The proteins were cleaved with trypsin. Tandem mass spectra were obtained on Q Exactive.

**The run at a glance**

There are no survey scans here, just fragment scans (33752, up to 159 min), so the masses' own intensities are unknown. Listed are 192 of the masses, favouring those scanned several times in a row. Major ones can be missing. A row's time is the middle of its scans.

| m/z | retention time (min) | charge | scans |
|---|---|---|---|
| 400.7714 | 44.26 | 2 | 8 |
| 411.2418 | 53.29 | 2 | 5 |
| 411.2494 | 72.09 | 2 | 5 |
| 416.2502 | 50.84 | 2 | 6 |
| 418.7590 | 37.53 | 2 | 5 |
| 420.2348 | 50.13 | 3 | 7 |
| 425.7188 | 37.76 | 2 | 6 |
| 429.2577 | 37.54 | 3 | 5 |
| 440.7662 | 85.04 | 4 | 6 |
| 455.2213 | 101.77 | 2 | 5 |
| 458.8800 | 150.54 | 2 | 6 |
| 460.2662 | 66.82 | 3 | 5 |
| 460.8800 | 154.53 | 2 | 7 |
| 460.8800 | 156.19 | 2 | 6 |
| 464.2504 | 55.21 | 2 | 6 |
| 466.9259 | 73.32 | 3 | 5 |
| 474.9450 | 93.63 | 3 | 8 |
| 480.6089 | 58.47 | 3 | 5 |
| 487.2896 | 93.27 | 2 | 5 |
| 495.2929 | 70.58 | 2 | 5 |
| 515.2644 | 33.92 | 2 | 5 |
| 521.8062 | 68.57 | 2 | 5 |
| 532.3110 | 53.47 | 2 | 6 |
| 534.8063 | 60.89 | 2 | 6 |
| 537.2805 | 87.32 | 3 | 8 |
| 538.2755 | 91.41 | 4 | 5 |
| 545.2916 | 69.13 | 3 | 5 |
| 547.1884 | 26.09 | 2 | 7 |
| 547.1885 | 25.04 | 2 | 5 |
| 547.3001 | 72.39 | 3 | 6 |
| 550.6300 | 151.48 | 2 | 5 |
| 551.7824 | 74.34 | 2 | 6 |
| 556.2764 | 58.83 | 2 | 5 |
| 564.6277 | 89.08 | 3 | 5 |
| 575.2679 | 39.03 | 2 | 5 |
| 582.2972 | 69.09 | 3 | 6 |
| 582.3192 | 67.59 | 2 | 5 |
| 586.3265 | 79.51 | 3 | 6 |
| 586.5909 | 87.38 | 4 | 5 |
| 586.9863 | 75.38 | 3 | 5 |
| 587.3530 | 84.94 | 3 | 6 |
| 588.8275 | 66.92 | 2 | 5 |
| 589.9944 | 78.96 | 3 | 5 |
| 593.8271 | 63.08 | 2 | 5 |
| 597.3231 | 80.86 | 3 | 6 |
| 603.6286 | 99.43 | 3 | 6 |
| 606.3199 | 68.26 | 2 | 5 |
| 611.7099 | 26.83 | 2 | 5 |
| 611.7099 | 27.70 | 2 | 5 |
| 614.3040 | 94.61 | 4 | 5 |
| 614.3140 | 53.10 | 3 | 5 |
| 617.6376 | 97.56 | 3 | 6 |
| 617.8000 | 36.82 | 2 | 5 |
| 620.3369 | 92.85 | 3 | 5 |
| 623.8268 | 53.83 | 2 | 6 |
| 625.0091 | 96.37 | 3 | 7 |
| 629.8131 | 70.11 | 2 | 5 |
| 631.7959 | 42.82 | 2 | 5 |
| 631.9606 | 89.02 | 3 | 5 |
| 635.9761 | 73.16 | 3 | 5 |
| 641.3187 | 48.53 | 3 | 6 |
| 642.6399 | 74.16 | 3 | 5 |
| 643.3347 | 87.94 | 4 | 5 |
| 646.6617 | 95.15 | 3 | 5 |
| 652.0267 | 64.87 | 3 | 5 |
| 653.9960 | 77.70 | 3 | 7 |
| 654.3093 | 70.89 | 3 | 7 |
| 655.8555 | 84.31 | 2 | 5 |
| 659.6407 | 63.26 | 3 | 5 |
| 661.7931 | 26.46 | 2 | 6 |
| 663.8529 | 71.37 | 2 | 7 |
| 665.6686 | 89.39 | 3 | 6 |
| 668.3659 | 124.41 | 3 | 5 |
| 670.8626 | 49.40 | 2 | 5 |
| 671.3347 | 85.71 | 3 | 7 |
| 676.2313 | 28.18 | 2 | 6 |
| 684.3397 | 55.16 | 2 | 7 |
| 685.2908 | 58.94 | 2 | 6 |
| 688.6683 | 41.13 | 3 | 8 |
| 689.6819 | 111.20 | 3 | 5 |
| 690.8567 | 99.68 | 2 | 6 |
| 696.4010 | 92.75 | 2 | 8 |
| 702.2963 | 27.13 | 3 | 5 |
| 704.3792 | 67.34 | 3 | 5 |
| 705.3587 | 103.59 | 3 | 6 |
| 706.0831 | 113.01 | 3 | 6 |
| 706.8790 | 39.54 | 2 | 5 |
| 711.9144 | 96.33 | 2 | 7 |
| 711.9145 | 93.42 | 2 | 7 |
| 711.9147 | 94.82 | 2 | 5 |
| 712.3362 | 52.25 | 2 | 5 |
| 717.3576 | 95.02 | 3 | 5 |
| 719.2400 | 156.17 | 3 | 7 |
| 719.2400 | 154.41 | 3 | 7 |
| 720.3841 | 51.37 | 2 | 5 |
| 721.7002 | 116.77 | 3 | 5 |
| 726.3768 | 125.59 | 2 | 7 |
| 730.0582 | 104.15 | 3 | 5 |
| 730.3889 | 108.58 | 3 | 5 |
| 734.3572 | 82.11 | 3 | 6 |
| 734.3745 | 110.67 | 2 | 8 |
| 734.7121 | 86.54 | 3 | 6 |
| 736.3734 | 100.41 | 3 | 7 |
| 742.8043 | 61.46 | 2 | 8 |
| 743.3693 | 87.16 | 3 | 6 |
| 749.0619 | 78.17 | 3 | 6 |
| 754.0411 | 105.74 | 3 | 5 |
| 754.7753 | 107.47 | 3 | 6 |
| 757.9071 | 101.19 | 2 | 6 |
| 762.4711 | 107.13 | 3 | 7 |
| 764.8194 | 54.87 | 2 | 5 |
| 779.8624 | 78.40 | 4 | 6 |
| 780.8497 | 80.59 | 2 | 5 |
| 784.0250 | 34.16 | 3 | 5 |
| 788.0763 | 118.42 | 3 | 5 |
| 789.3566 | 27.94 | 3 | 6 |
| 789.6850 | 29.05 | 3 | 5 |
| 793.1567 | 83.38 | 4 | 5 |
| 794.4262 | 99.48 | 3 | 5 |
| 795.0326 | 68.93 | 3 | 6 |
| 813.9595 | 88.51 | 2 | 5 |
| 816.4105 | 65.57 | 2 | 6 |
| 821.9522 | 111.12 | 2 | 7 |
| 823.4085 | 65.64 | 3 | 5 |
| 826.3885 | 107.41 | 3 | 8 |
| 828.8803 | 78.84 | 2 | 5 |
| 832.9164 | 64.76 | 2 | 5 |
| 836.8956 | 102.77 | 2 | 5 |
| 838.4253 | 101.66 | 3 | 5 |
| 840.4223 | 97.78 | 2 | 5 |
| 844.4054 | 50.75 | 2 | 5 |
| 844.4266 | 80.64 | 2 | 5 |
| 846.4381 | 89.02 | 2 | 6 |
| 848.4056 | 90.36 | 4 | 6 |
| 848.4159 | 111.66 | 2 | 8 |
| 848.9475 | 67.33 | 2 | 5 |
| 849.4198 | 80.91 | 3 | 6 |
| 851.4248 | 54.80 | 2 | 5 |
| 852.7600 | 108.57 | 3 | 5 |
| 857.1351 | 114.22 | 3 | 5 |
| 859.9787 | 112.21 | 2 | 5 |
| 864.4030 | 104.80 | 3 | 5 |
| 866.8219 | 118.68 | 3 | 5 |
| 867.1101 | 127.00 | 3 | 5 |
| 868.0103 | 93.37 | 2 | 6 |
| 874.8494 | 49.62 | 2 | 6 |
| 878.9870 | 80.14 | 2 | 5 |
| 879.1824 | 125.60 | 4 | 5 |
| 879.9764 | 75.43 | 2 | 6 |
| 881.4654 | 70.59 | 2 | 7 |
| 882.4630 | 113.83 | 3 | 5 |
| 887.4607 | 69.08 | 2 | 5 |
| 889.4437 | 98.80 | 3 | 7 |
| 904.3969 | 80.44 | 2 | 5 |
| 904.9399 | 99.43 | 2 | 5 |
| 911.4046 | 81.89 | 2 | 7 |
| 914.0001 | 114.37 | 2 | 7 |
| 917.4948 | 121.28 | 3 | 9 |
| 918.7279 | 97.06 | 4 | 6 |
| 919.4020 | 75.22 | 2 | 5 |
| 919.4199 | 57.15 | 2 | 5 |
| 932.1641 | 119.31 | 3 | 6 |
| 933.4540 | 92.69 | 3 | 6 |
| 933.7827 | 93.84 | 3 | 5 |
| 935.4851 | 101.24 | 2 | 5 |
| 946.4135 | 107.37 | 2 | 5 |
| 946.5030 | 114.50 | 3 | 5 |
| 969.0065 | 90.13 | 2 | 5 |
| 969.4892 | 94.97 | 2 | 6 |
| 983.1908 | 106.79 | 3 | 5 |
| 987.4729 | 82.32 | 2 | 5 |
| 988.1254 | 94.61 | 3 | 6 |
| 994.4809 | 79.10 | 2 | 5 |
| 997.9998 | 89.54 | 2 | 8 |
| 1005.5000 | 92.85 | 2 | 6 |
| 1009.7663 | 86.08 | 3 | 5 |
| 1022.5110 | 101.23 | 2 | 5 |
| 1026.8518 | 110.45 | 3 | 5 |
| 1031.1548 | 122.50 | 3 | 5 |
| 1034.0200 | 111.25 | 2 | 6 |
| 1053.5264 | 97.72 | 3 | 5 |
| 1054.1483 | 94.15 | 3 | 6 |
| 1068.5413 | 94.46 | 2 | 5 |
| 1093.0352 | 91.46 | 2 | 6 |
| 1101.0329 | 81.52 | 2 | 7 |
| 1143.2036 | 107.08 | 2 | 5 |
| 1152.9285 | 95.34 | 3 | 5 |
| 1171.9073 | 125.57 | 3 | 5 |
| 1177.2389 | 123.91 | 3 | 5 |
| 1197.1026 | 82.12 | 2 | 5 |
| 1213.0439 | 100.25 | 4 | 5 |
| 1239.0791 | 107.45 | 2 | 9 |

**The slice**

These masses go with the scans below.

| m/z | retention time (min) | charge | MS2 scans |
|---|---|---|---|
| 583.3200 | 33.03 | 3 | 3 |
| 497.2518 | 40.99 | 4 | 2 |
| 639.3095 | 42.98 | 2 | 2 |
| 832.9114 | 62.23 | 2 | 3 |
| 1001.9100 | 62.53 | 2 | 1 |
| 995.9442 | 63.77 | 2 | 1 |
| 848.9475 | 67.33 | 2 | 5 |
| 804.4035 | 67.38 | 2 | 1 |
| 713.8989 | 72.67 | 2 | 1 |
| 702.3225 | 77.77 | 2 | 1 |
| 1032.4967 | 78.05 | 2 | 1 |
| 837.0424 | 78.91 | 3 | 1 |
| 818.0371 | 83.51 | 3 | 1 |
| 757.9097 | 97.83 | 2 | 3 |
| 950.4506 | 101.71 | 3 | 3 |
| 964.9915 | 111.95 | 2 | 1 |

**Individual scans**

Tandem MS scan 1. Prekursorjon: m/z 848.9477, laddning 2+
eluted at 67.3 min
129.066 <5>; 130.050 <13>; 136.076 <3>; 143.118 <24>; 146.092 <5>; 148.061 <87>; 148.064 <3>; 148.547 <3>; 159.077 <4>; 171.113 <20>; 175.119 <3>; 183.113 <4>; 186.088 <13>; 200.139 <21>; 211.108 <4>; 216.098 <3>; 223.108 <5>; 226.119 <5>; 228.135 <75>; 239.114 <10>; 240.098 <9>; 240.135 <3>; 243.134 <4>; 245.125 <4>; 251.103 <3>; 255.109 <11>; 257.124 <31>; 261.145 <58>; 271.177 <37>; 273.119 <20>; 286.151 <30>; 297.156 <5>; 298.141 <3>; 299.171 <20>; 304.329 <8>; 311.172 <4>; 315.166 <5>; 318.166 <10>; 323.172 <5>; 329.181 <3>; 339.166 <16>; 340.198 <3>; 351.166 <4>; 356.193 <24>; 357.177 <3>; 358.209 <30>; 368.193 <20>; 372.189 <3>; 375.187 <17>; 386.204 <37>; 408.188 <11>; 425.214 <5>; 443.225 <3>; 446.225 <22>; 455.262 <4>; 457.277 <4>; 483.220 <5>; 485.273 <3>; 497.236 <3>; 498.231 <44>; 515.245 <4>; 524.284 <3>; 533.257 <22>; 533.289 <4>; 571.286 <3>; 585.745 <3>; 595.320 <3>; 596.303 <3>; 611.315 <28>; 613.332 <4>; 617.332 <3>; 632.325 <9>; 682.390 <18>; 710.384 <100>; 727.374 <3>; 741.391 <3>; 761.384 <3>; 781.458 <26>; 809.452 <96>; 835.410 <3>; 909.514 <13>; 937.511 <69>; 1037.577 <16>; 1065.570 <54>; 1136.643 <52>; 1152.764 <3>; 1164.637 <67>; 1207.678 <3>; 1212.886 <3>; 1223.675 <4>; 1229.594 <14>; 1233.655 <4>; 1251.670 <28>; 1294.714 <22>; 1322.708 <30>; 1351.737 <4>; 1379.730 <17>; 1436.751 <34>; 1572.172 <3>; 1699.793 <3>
Identified fragments:
148.06 y1
261.15 y2
318.17 y3
375.19 y4
446.23 y5
533.26 y6
632.33 y7
286.15 b2
498.23 b4
611.32 b5
710.38 b6
809.45 b7
937.51 b8
1065.57 b9
533.29 b9++
1164.64 b10
1251.67 b11
1322.71 b12
1379.73 b13
1436.75 b14
130.05 y1-H2O
243.13 y2-H2O
357.18 y4-H2O
515.25 y6-H2O
524.28 b9-H2O++
1233.66 b11-H2O
617.33 b11-H2O++
682.39 a6
781.46 a7
909.51 a8
1037.58 a9
1136.64 a10
1223.68 a11
1294.71 a12
1351.74 a13
129.07 internal AG
143.12 internal GL-CO
159.08 internal SA
171.11 internal GL
186.09 internal AGG
200.14 internal VQ-CO
216.10 internal SAG
228.14 internal VQ
257.12 internal QQ
273.12 internal SAGG
297.16 internal QVS-H2O
299.17 internal AGGL
315.17 internal QVS
356.19 internal VQQ
386.20 internal QVSA
443.23 internal QQVS
455.26 internal VVQQ
Leading candidate: REPDLVVQQVSAGGLE [99%]

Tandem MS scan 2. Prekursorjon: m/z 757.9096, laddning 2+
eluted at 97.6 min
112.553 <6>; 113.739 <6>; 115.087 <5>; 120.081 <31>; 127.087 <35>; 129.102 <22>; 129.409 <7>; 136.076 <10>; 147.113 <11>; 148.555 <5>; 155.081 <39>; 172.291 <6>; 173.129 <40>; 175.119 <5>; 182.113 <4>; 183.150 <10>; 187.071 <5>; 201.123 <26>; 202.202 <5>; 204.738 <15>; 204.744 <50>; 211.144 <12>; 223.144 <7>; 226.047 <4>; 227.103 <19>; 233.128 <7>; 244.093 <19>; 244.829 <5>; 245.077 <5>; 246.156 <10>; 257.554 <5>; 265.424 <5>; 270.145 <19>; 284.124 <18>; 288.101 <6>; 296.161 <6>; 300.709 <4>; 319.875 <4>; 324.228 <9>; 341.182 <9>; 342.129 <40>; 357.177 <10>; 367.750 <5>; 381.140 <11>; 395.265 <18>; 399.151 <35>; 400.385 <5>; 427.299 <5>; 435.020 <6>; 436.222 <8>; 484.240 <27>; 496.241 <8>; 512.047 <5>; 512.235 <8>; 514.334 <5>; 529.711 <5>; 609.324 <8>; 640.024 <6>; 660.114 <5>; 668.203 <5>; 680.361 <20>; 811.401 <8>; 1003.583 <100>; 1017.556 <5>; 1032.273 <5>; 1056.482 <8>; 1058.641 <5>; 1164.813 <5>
Identified fragments: -
Leading candidate: no peptide assigned

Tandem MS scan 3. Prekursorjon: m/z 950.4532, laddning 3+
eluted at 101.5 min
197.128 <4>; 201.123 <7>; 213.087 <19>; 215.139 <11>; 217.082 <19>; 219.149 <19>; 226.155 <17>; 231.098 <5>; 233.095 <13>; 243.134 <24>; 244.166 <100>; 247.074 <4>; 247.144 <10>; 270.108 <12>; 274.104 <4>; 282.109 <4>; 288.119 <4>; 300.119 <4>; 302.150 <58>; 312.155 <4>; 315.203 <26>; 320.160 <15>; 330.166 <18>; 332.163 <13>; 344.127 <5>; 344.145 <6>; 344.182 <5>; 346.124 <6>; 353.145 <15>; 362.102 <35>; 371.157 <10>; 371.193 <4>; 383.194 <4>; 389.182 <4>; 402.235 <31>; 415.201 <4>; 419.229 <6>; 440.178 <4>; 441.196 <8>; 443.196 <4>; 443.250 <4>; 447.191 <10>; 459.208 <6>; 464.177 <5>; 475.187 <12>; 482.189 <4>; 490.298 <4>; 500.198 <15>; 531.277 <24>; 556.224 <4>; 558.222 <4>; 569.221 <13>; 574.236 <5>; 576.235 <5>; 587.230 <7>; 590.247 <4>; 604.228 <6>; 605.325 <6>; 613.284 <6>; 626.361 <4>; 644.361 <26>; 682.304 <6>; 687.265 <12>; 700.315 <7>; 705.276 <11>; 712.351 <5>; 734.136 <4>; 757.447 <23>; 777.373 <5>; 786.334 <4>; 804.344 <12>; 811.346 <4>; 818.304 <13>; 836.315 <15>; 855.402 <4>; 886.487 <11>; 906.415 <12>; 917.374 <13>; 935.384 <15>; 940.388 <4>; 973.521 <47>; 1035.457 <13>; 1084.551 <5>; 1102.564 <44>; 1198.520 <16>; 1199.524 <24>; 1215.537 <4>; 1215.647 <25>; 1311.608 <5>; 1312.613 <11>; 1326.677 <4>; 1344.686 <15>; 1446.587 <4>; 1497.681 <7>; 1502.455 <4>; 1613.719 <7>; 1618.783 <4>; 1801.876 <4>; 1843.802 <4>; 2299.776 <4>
Identified fragments:
244.17 y2
315.20 y3
402.24 y4
531.28 y5
644.36 y6
757.45 y7
886.49 y8
973.52 y9
1102.56 y10
1215.65 y11
1344.69 y12
1801.88 y17
247.07 b2
362.10 b3
475.19 b4
604.23 b5
705.28 b6
836.32 b7
935.38 b8
226.16 y2-H2O
1084.55 y10-H2O
1326.68 y12-H2O
687.27 b6-H2O
818.30 b7-H2O
917.37 b8-H2O
447.19 a4
576.24 a5
201.12 internal IS
213.09 internal PD
215.14 internal LE-CO
217.08 internal ES
231.10 internal ET
233.10 internal TM
243.13 internal LE
270.11 internal PDG
274.10 internal DGT
282.11 internal SPD-H2O
288.12 internal GTE
300.12 internal SPD
312.16 internal LES-H2O
330.17 internal LES
332.16 internal TMV
344.15 internal DDL
344.18 internal LET
346.12 internal ESE
371.16 internal PDGT
443.25 internal SEII
459.21 internal DLET
500.20 internal PDGTE
613.28 internal PDGTEL
Leading candidate: MDDLETMVISPDGTELESEIIESAPK [99%]

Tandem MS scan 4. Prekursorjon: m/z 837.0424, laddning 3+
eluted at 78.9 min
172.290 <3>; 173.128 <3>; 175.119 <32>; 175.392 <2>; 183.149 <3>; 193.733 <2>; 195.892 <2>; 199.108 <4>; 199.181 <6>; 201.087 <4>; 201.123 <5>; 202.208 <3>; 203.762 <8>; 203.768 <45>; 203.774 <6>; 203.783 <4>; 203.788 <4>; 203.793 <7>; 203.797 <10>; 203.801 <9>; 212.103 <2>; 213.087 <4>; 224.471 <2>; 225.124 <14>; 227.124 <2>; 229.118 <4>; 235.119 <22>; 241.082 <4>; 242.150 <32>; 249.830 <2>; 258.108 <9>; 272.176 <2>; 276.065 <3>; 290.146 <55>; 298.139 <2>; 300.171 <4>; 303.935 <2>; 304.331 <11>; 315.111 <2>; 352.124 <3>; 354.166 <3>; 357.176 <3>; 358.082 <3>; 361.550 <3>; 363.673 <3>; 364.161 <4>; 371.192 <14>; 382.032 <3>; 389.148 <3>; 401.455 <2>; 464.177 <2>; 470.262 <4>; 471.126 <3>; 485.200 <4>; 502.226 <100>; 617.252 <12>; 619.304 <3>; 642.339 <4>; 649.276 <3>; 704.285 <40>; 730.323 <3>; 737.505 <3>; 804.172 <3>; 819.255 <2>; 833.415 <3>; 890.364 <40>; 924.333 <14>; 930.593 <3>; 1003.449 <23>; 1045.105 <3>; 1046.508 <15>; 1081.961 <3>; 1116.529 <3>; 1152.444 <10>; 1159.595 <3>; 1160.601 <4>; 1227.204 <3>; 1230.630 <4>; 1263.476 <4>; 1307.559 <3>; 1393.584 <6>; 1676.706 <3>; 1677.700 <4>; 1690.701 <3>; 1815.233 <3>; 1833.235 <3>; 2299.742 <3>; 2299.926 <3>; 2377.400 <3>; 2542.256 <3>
Identified fragments:
175.12 y1
290.15 y2
502.23 y4
617.25 y5
704.29 y6
890.36 y7
1003.45 y8
1116.53 y9
1676.71 y14
242.15 b2
371.19 b3
470.26 b4
833.42 b7
1393.58 b12
485.20 y4-NH3
225.12 b2-NH3
354.17 b3-NH3
201.12 internal EV-CO
213.09 internal DP
229.12 internal EV
235.12 internal PH
258.11 internal QE
272.18 internal LW-CO
276.07 internal C[+57.0215]D
300.17 internal LW
357.18 internal QEV
364.16 internal PHE
389.15 internal C[+57.0215]DL
649.28 internal PHEGPM
730.32 internal PMC[+57.0215]DLL
1677.70 y14 iso1
Leading candidate: IQEVPHEGPMC[+57.0215]DLLWSDPDDR [99%]

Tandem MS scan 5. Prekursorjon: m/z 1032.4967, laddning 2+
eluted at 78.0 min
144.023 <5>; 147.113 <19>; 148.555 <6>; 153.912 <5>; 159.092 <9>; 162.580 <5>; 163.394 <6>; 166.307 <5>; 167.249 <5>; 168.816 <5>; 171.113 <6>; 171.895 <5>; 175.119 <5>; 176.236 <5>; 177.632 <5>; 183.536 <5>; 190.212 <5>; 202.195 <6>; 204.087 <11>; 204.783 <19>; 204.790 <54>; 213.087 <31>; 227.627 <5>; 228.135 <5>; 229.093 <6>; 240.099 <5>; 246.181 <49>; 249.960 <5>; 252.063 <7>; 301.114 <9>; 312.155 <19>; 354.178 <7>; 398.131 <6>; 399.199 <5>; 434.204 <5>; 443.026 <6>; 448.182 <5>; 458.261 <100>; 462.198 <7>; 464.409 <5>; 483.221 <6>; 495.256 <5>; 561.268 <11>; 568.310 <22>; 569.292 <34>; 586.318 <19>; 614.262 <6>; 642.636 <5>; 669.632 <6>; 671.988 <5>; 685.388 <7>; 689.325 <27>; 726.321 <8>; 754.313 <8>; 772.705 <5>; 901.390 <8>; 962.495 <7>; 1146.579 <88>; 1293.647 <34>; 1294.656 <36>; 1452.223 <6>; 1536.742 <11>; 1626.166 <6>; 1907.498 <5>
Identified fragments:
147.11 y1
246.18 y2
458.26 y4
586.32 y5
685.39 y6
962.50 y8
1146.58 y10
1293.65 y11
1536.74 y13
171.11 b2
399.20 b4
568.31 y5-H2O
569.29 y5-NH3
754.31 b7-NH3
901.39 b8-NH3
213.09 internal PD
228.14 internal VQ
229.09 internal NN
301.11 internal NEG
312.16 internal PDV
462.20 internal PSNY
561.27 internal PSNYV
689.33 internal PSNYVQ
159.09 immonium W
1294.66 y11 iso1
Leading candidate: IGNNEGWFPSNYVQPDVK [99%]

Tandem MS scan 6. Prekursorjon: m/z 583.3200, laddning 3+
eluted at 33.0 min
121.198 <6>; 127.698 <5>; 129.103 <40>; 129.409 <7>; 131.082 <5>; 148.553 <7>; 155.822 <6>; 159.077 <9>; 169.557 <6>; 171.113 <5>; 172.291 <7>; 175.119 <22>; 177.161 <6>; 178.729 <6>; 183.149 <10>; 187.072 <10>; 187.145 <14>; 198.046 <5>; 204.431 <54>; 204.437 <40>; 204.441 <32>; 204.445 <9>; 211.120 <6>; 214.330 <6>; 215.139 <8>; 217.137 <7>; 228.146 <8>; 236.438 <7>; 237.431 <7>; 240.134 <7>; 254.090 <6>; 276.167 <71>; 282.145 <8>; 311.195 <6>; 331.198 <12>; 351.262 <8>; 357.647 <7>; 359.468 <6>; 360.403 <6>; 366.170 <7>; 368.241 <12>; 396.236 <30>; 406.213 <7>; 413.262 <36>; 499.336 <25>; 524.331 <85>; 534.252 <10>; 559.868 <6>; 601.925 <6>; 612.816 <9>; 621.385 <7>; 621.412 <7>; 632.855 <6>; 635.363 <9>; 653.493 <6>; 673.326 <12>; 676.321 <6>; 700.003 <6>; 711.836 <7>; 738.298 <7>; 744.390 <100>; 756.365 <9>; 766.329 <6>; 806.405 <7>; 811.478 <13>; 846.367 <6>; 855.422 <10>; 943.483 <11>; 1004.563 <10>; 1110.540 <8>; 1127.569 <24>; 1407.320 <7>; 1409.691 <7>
Identified fragments:
175.12 y1
276.17 y2
534.25 y4
744.39 y6
943.48 y8
1127.57 y10
612.82 y11++
228.15 b2
396.24 b4
524.33 b5
621.39 b6
311.20 b6++
1004.56 b10
855.42 y7-NH3
1110.54 y10-NH3
211.12 b2-NH3
368.24 a4
131.08 internal SA-CO
159.08 internal SA
240.13 internal APA
282.15 internal PPS
Leading candidate: RAPAKPPSAQPLEETR [99%]

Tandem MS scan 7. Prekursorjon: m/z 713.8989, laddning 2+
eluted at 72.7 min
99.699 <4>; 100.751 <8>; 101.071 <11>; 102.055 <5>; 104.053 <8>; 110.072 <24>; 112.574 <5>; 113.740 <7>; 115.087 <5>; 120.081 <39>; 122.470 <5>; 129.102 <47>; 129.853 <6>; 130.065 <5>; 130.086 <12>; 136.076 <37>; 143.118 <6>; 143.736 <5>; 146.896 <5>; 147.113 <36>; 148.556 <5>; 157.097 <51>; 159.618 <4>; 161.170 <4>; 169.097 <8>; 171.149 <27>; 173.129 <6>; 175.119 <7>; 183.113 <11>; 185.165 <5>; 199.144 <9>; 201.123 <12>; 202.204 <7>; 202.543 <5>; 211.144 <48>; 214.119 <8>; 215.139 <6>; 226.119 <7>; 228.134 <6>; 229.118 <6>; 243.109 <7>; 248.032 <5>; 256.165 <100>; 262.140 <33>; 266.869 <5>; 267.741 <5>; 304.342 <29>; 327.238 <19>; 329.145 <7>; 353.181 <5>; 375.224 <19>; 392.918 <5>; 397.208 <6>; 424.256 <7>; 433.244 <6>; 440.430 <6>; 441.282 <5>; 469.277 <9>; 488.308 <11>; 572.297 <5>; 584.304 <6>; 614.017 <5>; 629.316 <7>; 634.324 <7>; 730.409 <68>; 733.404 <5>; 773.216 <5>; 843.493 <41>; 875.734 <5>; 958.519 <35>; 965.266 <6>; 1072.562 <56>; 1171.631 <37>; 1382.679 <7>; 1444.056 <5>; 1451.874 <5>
Identified fragments:
147.11 y1
262.14 y2
375.22 y3
488.31 y4
730.41 y7
843.49 y8
958.52 y9
1072.56 y10
1171.63 y11
157.10 b2
256.17 b3
469.28 b5
584.30 b6
130.09 y1-NH3
129.10 a2
441.28 a5
171.15 internal VV-CO
199.14 internal VV
201.12 internal DL-CO
214.12 internal VN
228.13 internal LGG
229.12 internal DL
243.11 internal GGQ
329.15 internal VND
101.07 immonium Q
Leading candidate: VGVVNDLGGQLLDK [99%]

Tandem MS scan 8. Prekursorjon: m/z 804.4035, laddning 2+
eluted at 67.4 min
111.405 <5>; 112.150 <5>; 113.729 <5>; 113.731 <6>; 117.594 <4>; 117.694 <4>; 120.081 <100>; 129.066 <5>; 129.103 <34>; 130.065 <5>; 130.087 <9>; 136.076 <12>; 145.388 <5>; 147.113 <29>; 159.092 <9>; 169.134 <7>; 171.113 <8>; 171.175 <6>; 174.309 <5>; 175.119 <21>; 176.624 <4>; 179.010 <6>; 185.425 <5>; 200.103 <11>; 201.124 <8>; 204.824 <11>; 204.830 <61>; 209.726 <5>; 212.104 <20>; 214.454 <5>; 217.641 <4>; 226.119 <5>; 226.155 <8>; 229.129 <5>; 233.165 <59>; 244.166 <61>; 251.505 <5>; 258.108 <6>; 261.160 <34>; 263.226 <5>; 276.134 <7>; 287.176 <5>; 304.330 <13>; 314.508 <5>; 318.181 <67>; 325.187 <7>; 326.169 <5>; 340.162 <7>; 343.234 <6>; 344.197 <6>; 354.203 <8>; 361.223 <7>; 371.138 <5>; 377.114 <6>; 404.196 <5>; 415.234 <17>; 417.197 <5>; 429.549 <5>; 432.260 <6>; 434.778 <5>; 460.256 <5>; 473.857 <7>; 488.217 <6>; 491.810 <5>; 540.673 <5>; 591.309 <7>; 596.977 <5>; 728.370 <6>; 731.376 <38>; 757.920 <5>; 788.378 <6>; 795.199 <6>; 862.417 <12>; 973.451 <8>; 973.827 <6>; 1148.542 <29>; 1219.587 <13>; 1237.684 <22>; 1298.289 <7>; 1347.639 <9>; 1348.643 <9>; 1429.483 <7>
Identified fragments:
147.11 y1
244.17 y2
343.23 y3
731.38 y7
862.42 y8
1148.54 y11
1219.59 y12
1347.64 y14
261.16 b2
318.18 b3
460.26 b5
129.10 y1-H2O
130.09 y1-NH3
226.16 y2-H2O
973.45 y9-NH3
728.37 b8-H2O
233.17 a2
432.26 a5
129.07 internal GA
171.11 internal LG
200.10 internal GAA
488.22 internal PTSCV
120.08 immonium F
1348.64 y14 iso1
Leading candidate: FLGAAGTQMPTSCVPK [99%]

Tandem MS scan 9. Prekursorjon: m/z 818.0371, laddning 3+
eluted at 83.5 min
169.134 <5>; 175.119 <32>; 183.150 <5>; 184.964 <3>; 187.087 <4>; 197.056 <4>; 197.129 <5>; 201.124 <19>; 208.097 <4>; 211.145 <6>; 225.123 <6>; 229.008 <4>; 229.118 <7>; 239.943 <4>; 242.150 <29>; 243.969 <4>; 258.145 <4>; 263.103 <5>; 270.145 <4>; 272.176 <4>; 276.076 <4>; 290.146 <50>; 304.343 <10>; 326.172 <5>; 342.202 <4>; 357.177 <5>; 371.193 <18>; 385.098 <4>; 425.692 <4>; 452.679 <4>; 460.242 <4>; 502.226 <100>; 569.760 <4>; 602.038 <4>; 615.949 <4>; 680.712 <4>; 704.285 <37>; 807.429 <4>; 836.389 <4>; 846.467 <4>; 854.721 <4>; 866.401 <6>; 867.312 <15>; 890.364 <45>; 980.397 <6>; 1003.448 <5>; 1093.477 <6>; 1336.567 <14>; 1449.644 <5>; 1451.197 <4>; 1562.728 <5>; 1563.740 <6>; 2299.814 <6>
Relative to scan 4, this peptide measures about 57.02 Da lighter. Recurring here: that scan's b2, b3, y1, y2, y4, y6, y7 and y8. Moved by the same mass: scan 4's b12 to 1336.57.
Identified fragments:
175.12 y1
290.15 y2
502.23 y4
704.29 y6
890.36 y7
1003.45 y8
242.15 b2
371.19 b3
1336.57 b12
1449.64 b13
1562.73 b14
225.12 b2-NH3
866.40 b15-NH3++
169.13 internal VP-CO
197.13 internal VP
201.12 internal EV-CO
229.12 internal EV
326.17 internal EVP
342.20 internal DLL
357.18 internal QEV
1563.74 b14 iso1
Leading candidate: IQEVPHEGPMCDLLWSDPDDR [90%]

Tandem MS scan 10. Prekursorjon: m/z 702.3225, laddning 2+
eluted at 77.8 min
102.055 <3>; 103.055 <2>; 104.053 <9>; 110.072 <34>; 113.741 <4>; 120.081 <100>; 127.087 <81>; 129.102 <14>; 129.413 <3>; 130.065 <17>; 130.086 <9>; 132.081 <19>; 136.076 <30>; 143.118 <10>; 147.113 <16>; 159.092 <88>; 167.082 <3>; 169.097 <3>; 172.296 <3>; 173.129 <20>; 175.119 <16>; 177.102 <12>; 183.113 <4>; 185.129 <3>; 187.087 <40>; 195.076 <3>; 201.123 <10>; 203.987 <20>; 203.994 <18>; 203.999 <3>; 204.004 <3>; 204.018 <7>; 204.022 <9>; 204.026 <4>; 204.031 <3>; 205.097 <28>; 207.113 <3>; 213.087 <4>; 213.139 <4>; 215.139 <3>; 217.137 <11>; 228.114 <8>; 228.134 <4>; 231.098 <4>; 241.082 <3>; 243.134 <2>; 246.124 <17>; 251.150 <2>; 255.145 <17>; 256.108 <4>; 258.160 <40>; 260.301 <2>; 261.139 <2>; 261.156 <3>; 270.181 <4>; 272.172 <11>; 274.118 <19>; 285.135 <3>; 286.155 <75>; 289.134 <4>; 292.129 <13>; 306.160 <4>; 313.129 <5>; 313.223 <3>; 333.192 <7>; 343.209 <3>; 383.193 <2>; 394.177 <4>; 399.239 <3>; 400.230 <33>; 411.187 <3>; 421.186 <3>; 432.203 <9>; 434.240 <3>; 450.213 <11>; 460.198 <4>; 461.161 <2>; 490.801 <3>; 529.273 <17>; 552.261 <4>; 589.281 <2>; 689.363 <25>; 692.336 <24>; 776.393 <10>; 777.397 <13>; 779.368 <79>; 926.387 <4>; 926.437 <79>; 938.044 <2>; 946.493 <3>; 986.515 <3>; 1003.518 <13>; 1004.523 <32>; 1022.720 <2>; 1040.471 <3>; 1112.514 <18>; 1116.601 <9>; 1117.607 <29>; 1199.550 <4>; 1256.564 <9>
Identified fragments:
175.12 y1
272.17 y2
343.21 y3
400.23 y4
529.27 y5
692.34 y6
779.37 y7
926.44 y8
1112.51 y9
1199.55 y10
1256.56 y11
205.10 b2
292.13 b3
255.15 y2-NH3
187.09 b2-H2O
274.12 b3-H2O
460.20 b4-H2O
177.10 a2
169.10 internal AP
421.19 internal SWF
102.06 immonium E
120.08 immonium F
136.08 immonium Y
159.09 immonium W
Leading candidate: FGSWFSYEGAPR [99%]

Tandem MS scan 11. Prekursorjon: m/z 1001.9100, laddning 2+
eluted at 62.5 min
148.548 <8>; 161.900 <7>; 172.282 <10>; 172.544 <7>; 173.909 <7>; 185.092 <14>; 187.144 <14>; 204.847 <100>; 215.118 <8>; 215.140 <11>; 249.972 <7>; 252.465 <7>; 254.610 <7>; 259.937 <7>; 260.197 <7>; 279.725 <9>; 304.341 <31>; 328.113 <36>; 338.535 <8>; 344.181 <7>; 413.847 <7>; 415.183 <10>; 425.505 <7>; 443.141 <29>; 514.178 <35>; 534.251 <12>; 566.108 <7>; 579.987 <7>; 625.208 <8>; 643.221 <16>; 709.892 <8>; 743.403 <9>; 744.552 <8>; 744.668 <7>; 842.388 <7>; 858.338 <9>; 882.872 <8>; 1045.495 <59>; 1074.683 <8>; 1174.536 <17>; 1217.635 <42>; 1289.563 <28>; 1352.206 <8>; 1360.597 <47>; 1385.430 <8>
Identified fragments:
534.25 y4
1045.50 y8
1174.54 y9
1289.56 y10
1360.60 y11
328.11 b3
443.14 b4
514.18 b5
643.22 b6
625.21 b6-H2O
185.09 a2
Leading candidate: [+26.0157]-DADDAEADEPEWVTEER [90%]

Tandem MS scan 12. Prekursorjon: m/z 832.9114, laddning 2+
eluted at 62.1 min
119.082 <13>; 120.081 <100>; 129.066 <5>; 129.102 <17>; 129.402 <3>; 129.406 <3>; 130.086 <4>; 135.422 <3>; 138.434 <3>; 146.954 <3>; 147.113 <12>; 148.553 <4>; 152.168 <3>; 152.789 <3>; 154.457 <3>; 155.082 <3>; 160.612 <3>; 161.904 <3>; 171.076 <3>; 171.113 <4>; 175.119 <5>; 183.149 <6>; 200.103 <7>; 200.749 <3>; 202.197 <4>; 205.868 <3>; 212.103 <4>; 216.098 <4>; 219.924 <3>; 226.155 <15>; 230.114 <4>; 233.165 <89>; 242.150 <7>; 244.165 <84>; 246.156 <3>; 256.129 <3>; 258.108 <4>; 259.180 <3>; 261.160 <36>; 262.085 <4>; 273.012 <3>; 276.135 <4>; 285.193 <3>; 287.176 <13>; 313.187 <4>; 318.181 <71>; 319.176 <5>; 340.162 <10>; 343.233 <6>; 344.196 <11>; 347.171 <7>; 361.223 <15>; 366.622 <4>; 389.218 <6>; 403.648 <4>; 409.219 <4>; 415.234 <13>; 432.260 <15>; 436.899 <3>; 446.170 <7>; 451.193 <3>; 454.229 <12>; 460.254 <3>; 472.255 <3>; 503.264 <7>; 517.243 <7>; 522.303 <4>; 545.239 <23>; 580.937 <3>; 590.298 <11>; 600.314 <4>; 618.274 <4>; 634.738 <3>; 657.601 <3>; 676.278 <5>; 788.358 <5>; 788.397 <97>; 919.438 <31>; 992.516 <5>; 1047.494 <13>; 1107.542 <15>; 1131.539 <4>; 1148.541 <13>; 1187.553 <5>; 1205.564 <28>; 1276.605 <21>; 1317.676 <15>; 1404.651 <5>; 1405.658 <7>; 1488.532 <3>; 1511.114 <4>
Compared with scan 8, this peptide measures about 57.02 Da heavier. The peaks in common include scan 8's b2, b3, b5, y1, y2 and y3. Moved by the same mass: that scan's y7 to 788.40, y8 to 919.44, y11 to 1205.56, y12 to 1276.61, y14 to 1404.65.
Identified fragments:
147.11 y1
244.17 y2
343.23 y3
503.26 y4
590.30 y5
788.40 y7
919.44 y8
1047.49 y9
1148.54 y10
1205.56 y11
1276.61 y12
1404.65 y14
261.16 b2
318.18 b3
389.22 b4
460.25 b5
129.10 y1-H2O
130.09 y1-NH3
226.16 y2-H2O
1187.55 y11-H2O
600.31 b7-H2O
233.17 a2
361.22 a4
432.26 a5
129.07 internal GA
171.11 internal LG
200.10 internal GAA
212.10 internal TQ-H2O
230.11 internal TQ
242.15 internal LGA
313.19 internal LGAA
545.24 internal PTSC[+57.0215]V
120.08 immonium F
1405.66 y14 iso1
Leading candidate: FLGAAGTQMPTSC[+57.0215]VPK [99%]
Probably co-isolated: TC[+57.0215]SPIDNENIIYAR (2+), giving y1 175.12, y2 246.16, b2 262.09, y3 409.22, b4 446.17, y4 522.30, y8 992.52, y9 1107.54, y11 1317.68

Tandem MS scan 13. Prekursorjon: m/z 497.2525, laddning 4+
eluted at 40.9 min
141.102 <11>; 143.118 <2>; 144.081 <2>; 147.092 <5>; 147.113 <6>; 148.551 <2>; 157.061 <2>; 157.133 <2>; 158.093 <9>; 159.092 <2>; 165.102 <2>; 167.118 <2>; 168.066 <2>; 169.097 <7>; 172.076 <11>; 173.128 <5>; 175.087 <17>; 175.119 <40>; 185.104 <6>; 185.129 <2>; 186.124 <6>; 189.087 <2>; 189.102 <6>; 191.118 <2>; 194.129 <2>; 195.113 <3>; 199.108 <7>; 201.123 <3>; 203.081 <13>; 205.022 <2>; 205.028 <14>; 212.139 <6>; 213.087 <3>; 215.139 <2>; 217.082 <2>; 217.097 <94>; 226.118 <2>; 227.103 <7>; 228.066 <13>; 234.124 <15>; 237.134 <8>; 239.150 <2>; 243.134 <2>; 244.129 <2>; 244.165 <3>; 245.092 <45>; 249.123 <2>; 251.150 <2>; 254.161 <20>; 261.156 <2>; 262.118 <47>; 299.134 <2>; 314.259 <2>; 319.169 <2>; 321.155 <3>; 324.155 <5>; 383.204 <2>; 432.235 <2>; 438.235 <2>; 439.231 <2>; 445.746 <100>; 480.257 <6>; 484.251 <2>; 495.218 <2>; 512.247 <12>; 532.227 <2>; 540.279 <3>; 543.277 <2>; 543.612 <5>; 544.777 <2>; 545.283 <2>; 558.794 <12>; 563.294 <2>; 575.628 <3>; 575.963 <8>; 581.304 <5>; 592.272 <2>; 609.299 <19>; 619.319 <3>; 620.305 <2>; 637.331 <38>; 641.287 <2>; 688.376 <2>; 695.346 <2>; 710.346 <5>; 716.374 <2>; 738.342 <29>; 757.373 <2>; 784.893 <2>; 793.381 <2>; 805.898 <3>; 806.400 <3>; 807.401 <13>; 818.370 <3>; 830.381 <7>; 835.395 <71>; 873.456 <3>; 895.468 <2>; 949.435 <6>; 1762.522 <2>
Identified fragments:
175.12 y1
439.23 y3
540.28 y4
637.33 y5
319.17 y5++
445.75 y7++
558.79 y9++
543.28 y13+++
575.63 y14+++
262.12 b2
158.09 y1-NH3
321.16 y2-NH3
619.32 y5-H2O
620.31 y5-NH3
873.46 y7-NH3
757.37 y12-NH3++
805.90 y13-NH3++
245.09 b2-NH3
234.12 a2
324.16 internal PPE
383.20 internal PER
480.26 internal PPER
512.25 internal PERE
609.30 internal PPERE
716.37 internal PRPTTY
738.34 internal PEREPE
806.40 y13-NH3++ iso1
Leading candidate: FNPPEREPEPRPTTYR [98%]

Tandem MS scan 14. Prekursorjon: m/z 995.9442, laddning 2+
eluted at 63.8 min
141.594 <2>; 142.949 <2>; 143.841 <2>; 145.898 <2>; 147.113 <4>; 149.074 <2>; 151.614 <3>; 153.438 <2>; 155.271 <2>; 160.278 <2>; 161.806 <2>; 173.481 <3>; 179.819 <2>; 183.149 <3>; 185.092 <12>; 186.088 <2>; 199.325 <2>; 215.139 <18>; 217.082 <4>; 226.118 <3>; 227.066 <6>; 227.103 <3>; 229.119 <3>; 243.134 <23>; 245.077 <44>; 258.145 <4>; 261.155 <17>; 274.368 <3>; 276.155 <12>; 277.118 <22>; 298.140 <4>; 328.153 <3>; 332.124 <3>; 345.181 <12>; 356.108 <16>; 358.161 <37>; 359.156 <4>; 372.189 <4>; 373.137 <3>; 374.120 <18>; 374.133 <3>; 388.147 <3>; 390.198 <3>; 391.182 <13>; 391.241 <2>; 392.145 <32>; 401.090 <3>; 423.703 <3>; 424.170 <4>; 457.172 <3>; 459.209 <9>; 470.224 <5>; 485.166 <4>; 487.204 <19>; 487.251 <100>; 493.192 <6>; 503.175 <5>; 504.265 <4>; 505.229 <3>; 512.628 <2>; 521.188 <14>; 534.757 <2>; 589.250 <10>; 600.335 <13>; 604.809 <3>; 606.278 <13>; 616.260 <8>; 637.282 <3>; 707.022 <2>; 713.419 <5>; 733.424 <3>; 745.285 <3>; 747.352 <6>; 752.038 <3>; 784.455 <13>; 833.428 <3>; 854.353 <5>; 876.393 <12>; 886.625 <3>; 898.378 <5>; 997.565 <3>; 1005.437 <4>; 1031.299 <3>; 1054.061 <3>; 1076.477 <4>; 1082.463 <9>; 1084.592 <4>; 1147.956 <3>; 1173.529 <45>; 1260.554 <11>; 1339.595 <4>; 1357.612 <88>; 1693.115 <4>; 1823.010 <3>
Identified fragments:
147.11 y1
276.16 y2
391.18 y3
504.27 y4
747.35 y6
876.39 y7
1005.44 y8
1076.48 y9
1173.53 y10
1260.55 y11
1357.61 y12
243.13 b2
358.16 b3
487.20 b4
258.15 y2-H2O
1339.60 y12-H2O
616.26 b5-H2O
215.14 a2
459.21 a4
298.14 internal PAE
356.11 internal EDE-H2O
373.14 internal EEN
374.12 internal EDE
374.13 internal DEF-H2O
392.15 internal DEF
521.19 internal EDEF
Leading candidate: IEDEFPSPAEENELDEK [99%]

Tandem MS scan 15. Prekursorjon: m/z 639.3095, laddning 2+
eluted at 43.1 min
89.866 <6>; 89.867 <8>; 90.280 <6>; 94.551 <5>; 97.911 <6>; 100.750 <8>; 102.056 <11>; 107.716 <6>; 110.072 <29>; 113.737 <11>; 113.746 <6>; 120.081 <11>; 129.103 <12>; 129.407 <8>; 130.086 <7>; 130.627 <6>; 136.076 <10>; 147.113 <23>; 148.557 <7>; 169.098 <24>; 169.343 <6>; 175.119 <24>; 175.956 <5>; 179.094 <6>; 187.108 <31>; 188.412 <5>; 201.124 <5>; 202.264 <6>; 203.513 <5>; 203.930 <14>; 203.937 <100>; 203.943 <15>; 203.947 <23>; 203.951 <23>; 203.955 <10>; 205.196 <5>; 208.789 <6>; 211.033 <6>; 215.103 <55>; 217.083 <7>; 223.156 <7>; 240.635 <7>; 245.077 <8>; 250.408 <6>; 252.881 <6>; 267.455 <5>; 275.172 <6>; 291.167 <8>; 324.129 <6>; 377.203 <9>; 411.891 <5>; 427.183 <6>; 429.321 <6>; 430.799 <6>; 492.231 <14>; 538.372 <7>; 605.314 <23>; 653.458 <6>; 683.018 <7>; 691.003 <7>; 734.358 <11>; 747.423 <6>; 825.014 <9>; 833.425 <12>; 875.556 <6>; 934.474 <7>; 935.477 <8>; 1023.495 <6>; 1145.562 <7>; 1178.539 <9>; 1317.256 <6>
Identified fragments:
147.11 y1
377.20 y3
492.23 y4
605.31 y5
734.36 y6
833.43 y7
934.47 y8
1178.54 y10
215.10 b2
129.10 y1-H2O
130.09 y1-NH3
427.18 b4-H2O
187.11 a2
102.06 immonium E
935.48 y8 iso1
Leading candidate: VDETVEIDTEK [99%]

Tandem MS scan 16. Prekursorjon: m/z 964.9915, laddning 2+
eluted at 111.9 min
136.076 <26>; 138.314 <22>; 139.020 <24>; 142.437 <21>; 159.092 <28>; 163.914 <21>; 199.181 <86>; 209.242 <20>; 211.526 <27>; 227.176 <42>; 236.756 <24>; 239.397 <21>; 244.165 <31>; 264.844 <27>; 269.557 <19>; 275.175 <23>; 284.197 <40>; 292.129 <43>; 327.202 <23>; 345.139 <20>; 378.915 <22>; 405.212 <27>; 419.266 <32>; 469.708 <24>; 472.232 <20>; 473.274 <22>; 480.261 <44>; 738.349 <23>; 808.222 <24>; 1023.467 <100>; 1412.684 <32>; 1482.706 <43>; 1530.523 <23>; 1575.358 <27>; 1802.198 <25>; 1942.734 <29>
Identified fragments:
480.26 y3
1023.47 y7
1482.71 y11
227.18 b2
284.20 b3
199.18 a2
292.13 internal GYA
405.21 internal LGYA
136.08 immonium Y
159.09 immonium W
Leading candidate: LLGYAFLQWNDQWFK [90%]

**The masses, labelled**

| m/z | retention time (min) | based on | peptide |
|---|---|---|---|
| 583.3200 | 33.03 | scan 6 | RAPAKPPSAQPLEETR |
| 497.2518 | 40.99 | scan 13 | FNPPEREPEPRPTTYR |
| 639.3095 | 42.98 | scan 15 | VDETVEIDTEK |
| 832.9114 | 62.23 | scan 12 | FLGAAGTQMPTSC[+57.0215]VPK |
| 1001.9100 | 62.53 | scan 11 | [+26.0157]-DADDAEADEPEWVTEER |
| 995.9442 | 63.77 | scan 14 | IEDEFPSPAEENELDEK |
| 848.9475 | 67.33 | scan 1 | REPDLVVQQVSAGGLE |
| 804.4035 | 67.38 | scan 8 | FLGAAGTQMPTSCVPK |
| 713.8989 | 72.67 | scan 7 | VGVVNDLGGQLLDK |
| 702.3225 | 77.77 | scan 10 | FGSWFSYEGAPR |
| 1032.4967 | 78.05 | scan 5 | IGNNEGWFPSNYVQPDVK |
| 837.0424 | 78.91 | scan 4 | IQEVPHEGPMC[+57.0215]DLLWSDPDDR |
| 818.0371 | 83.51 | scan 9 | IQEVPHEGPMCDLLWSDPDDR |
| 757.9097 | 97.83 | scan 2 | unknown |
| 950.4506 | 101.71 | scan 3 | MDDLETMVISPDGTELESEIIESAPK |
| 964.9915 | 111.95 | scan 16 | LLGYAFLQWNDQWFK |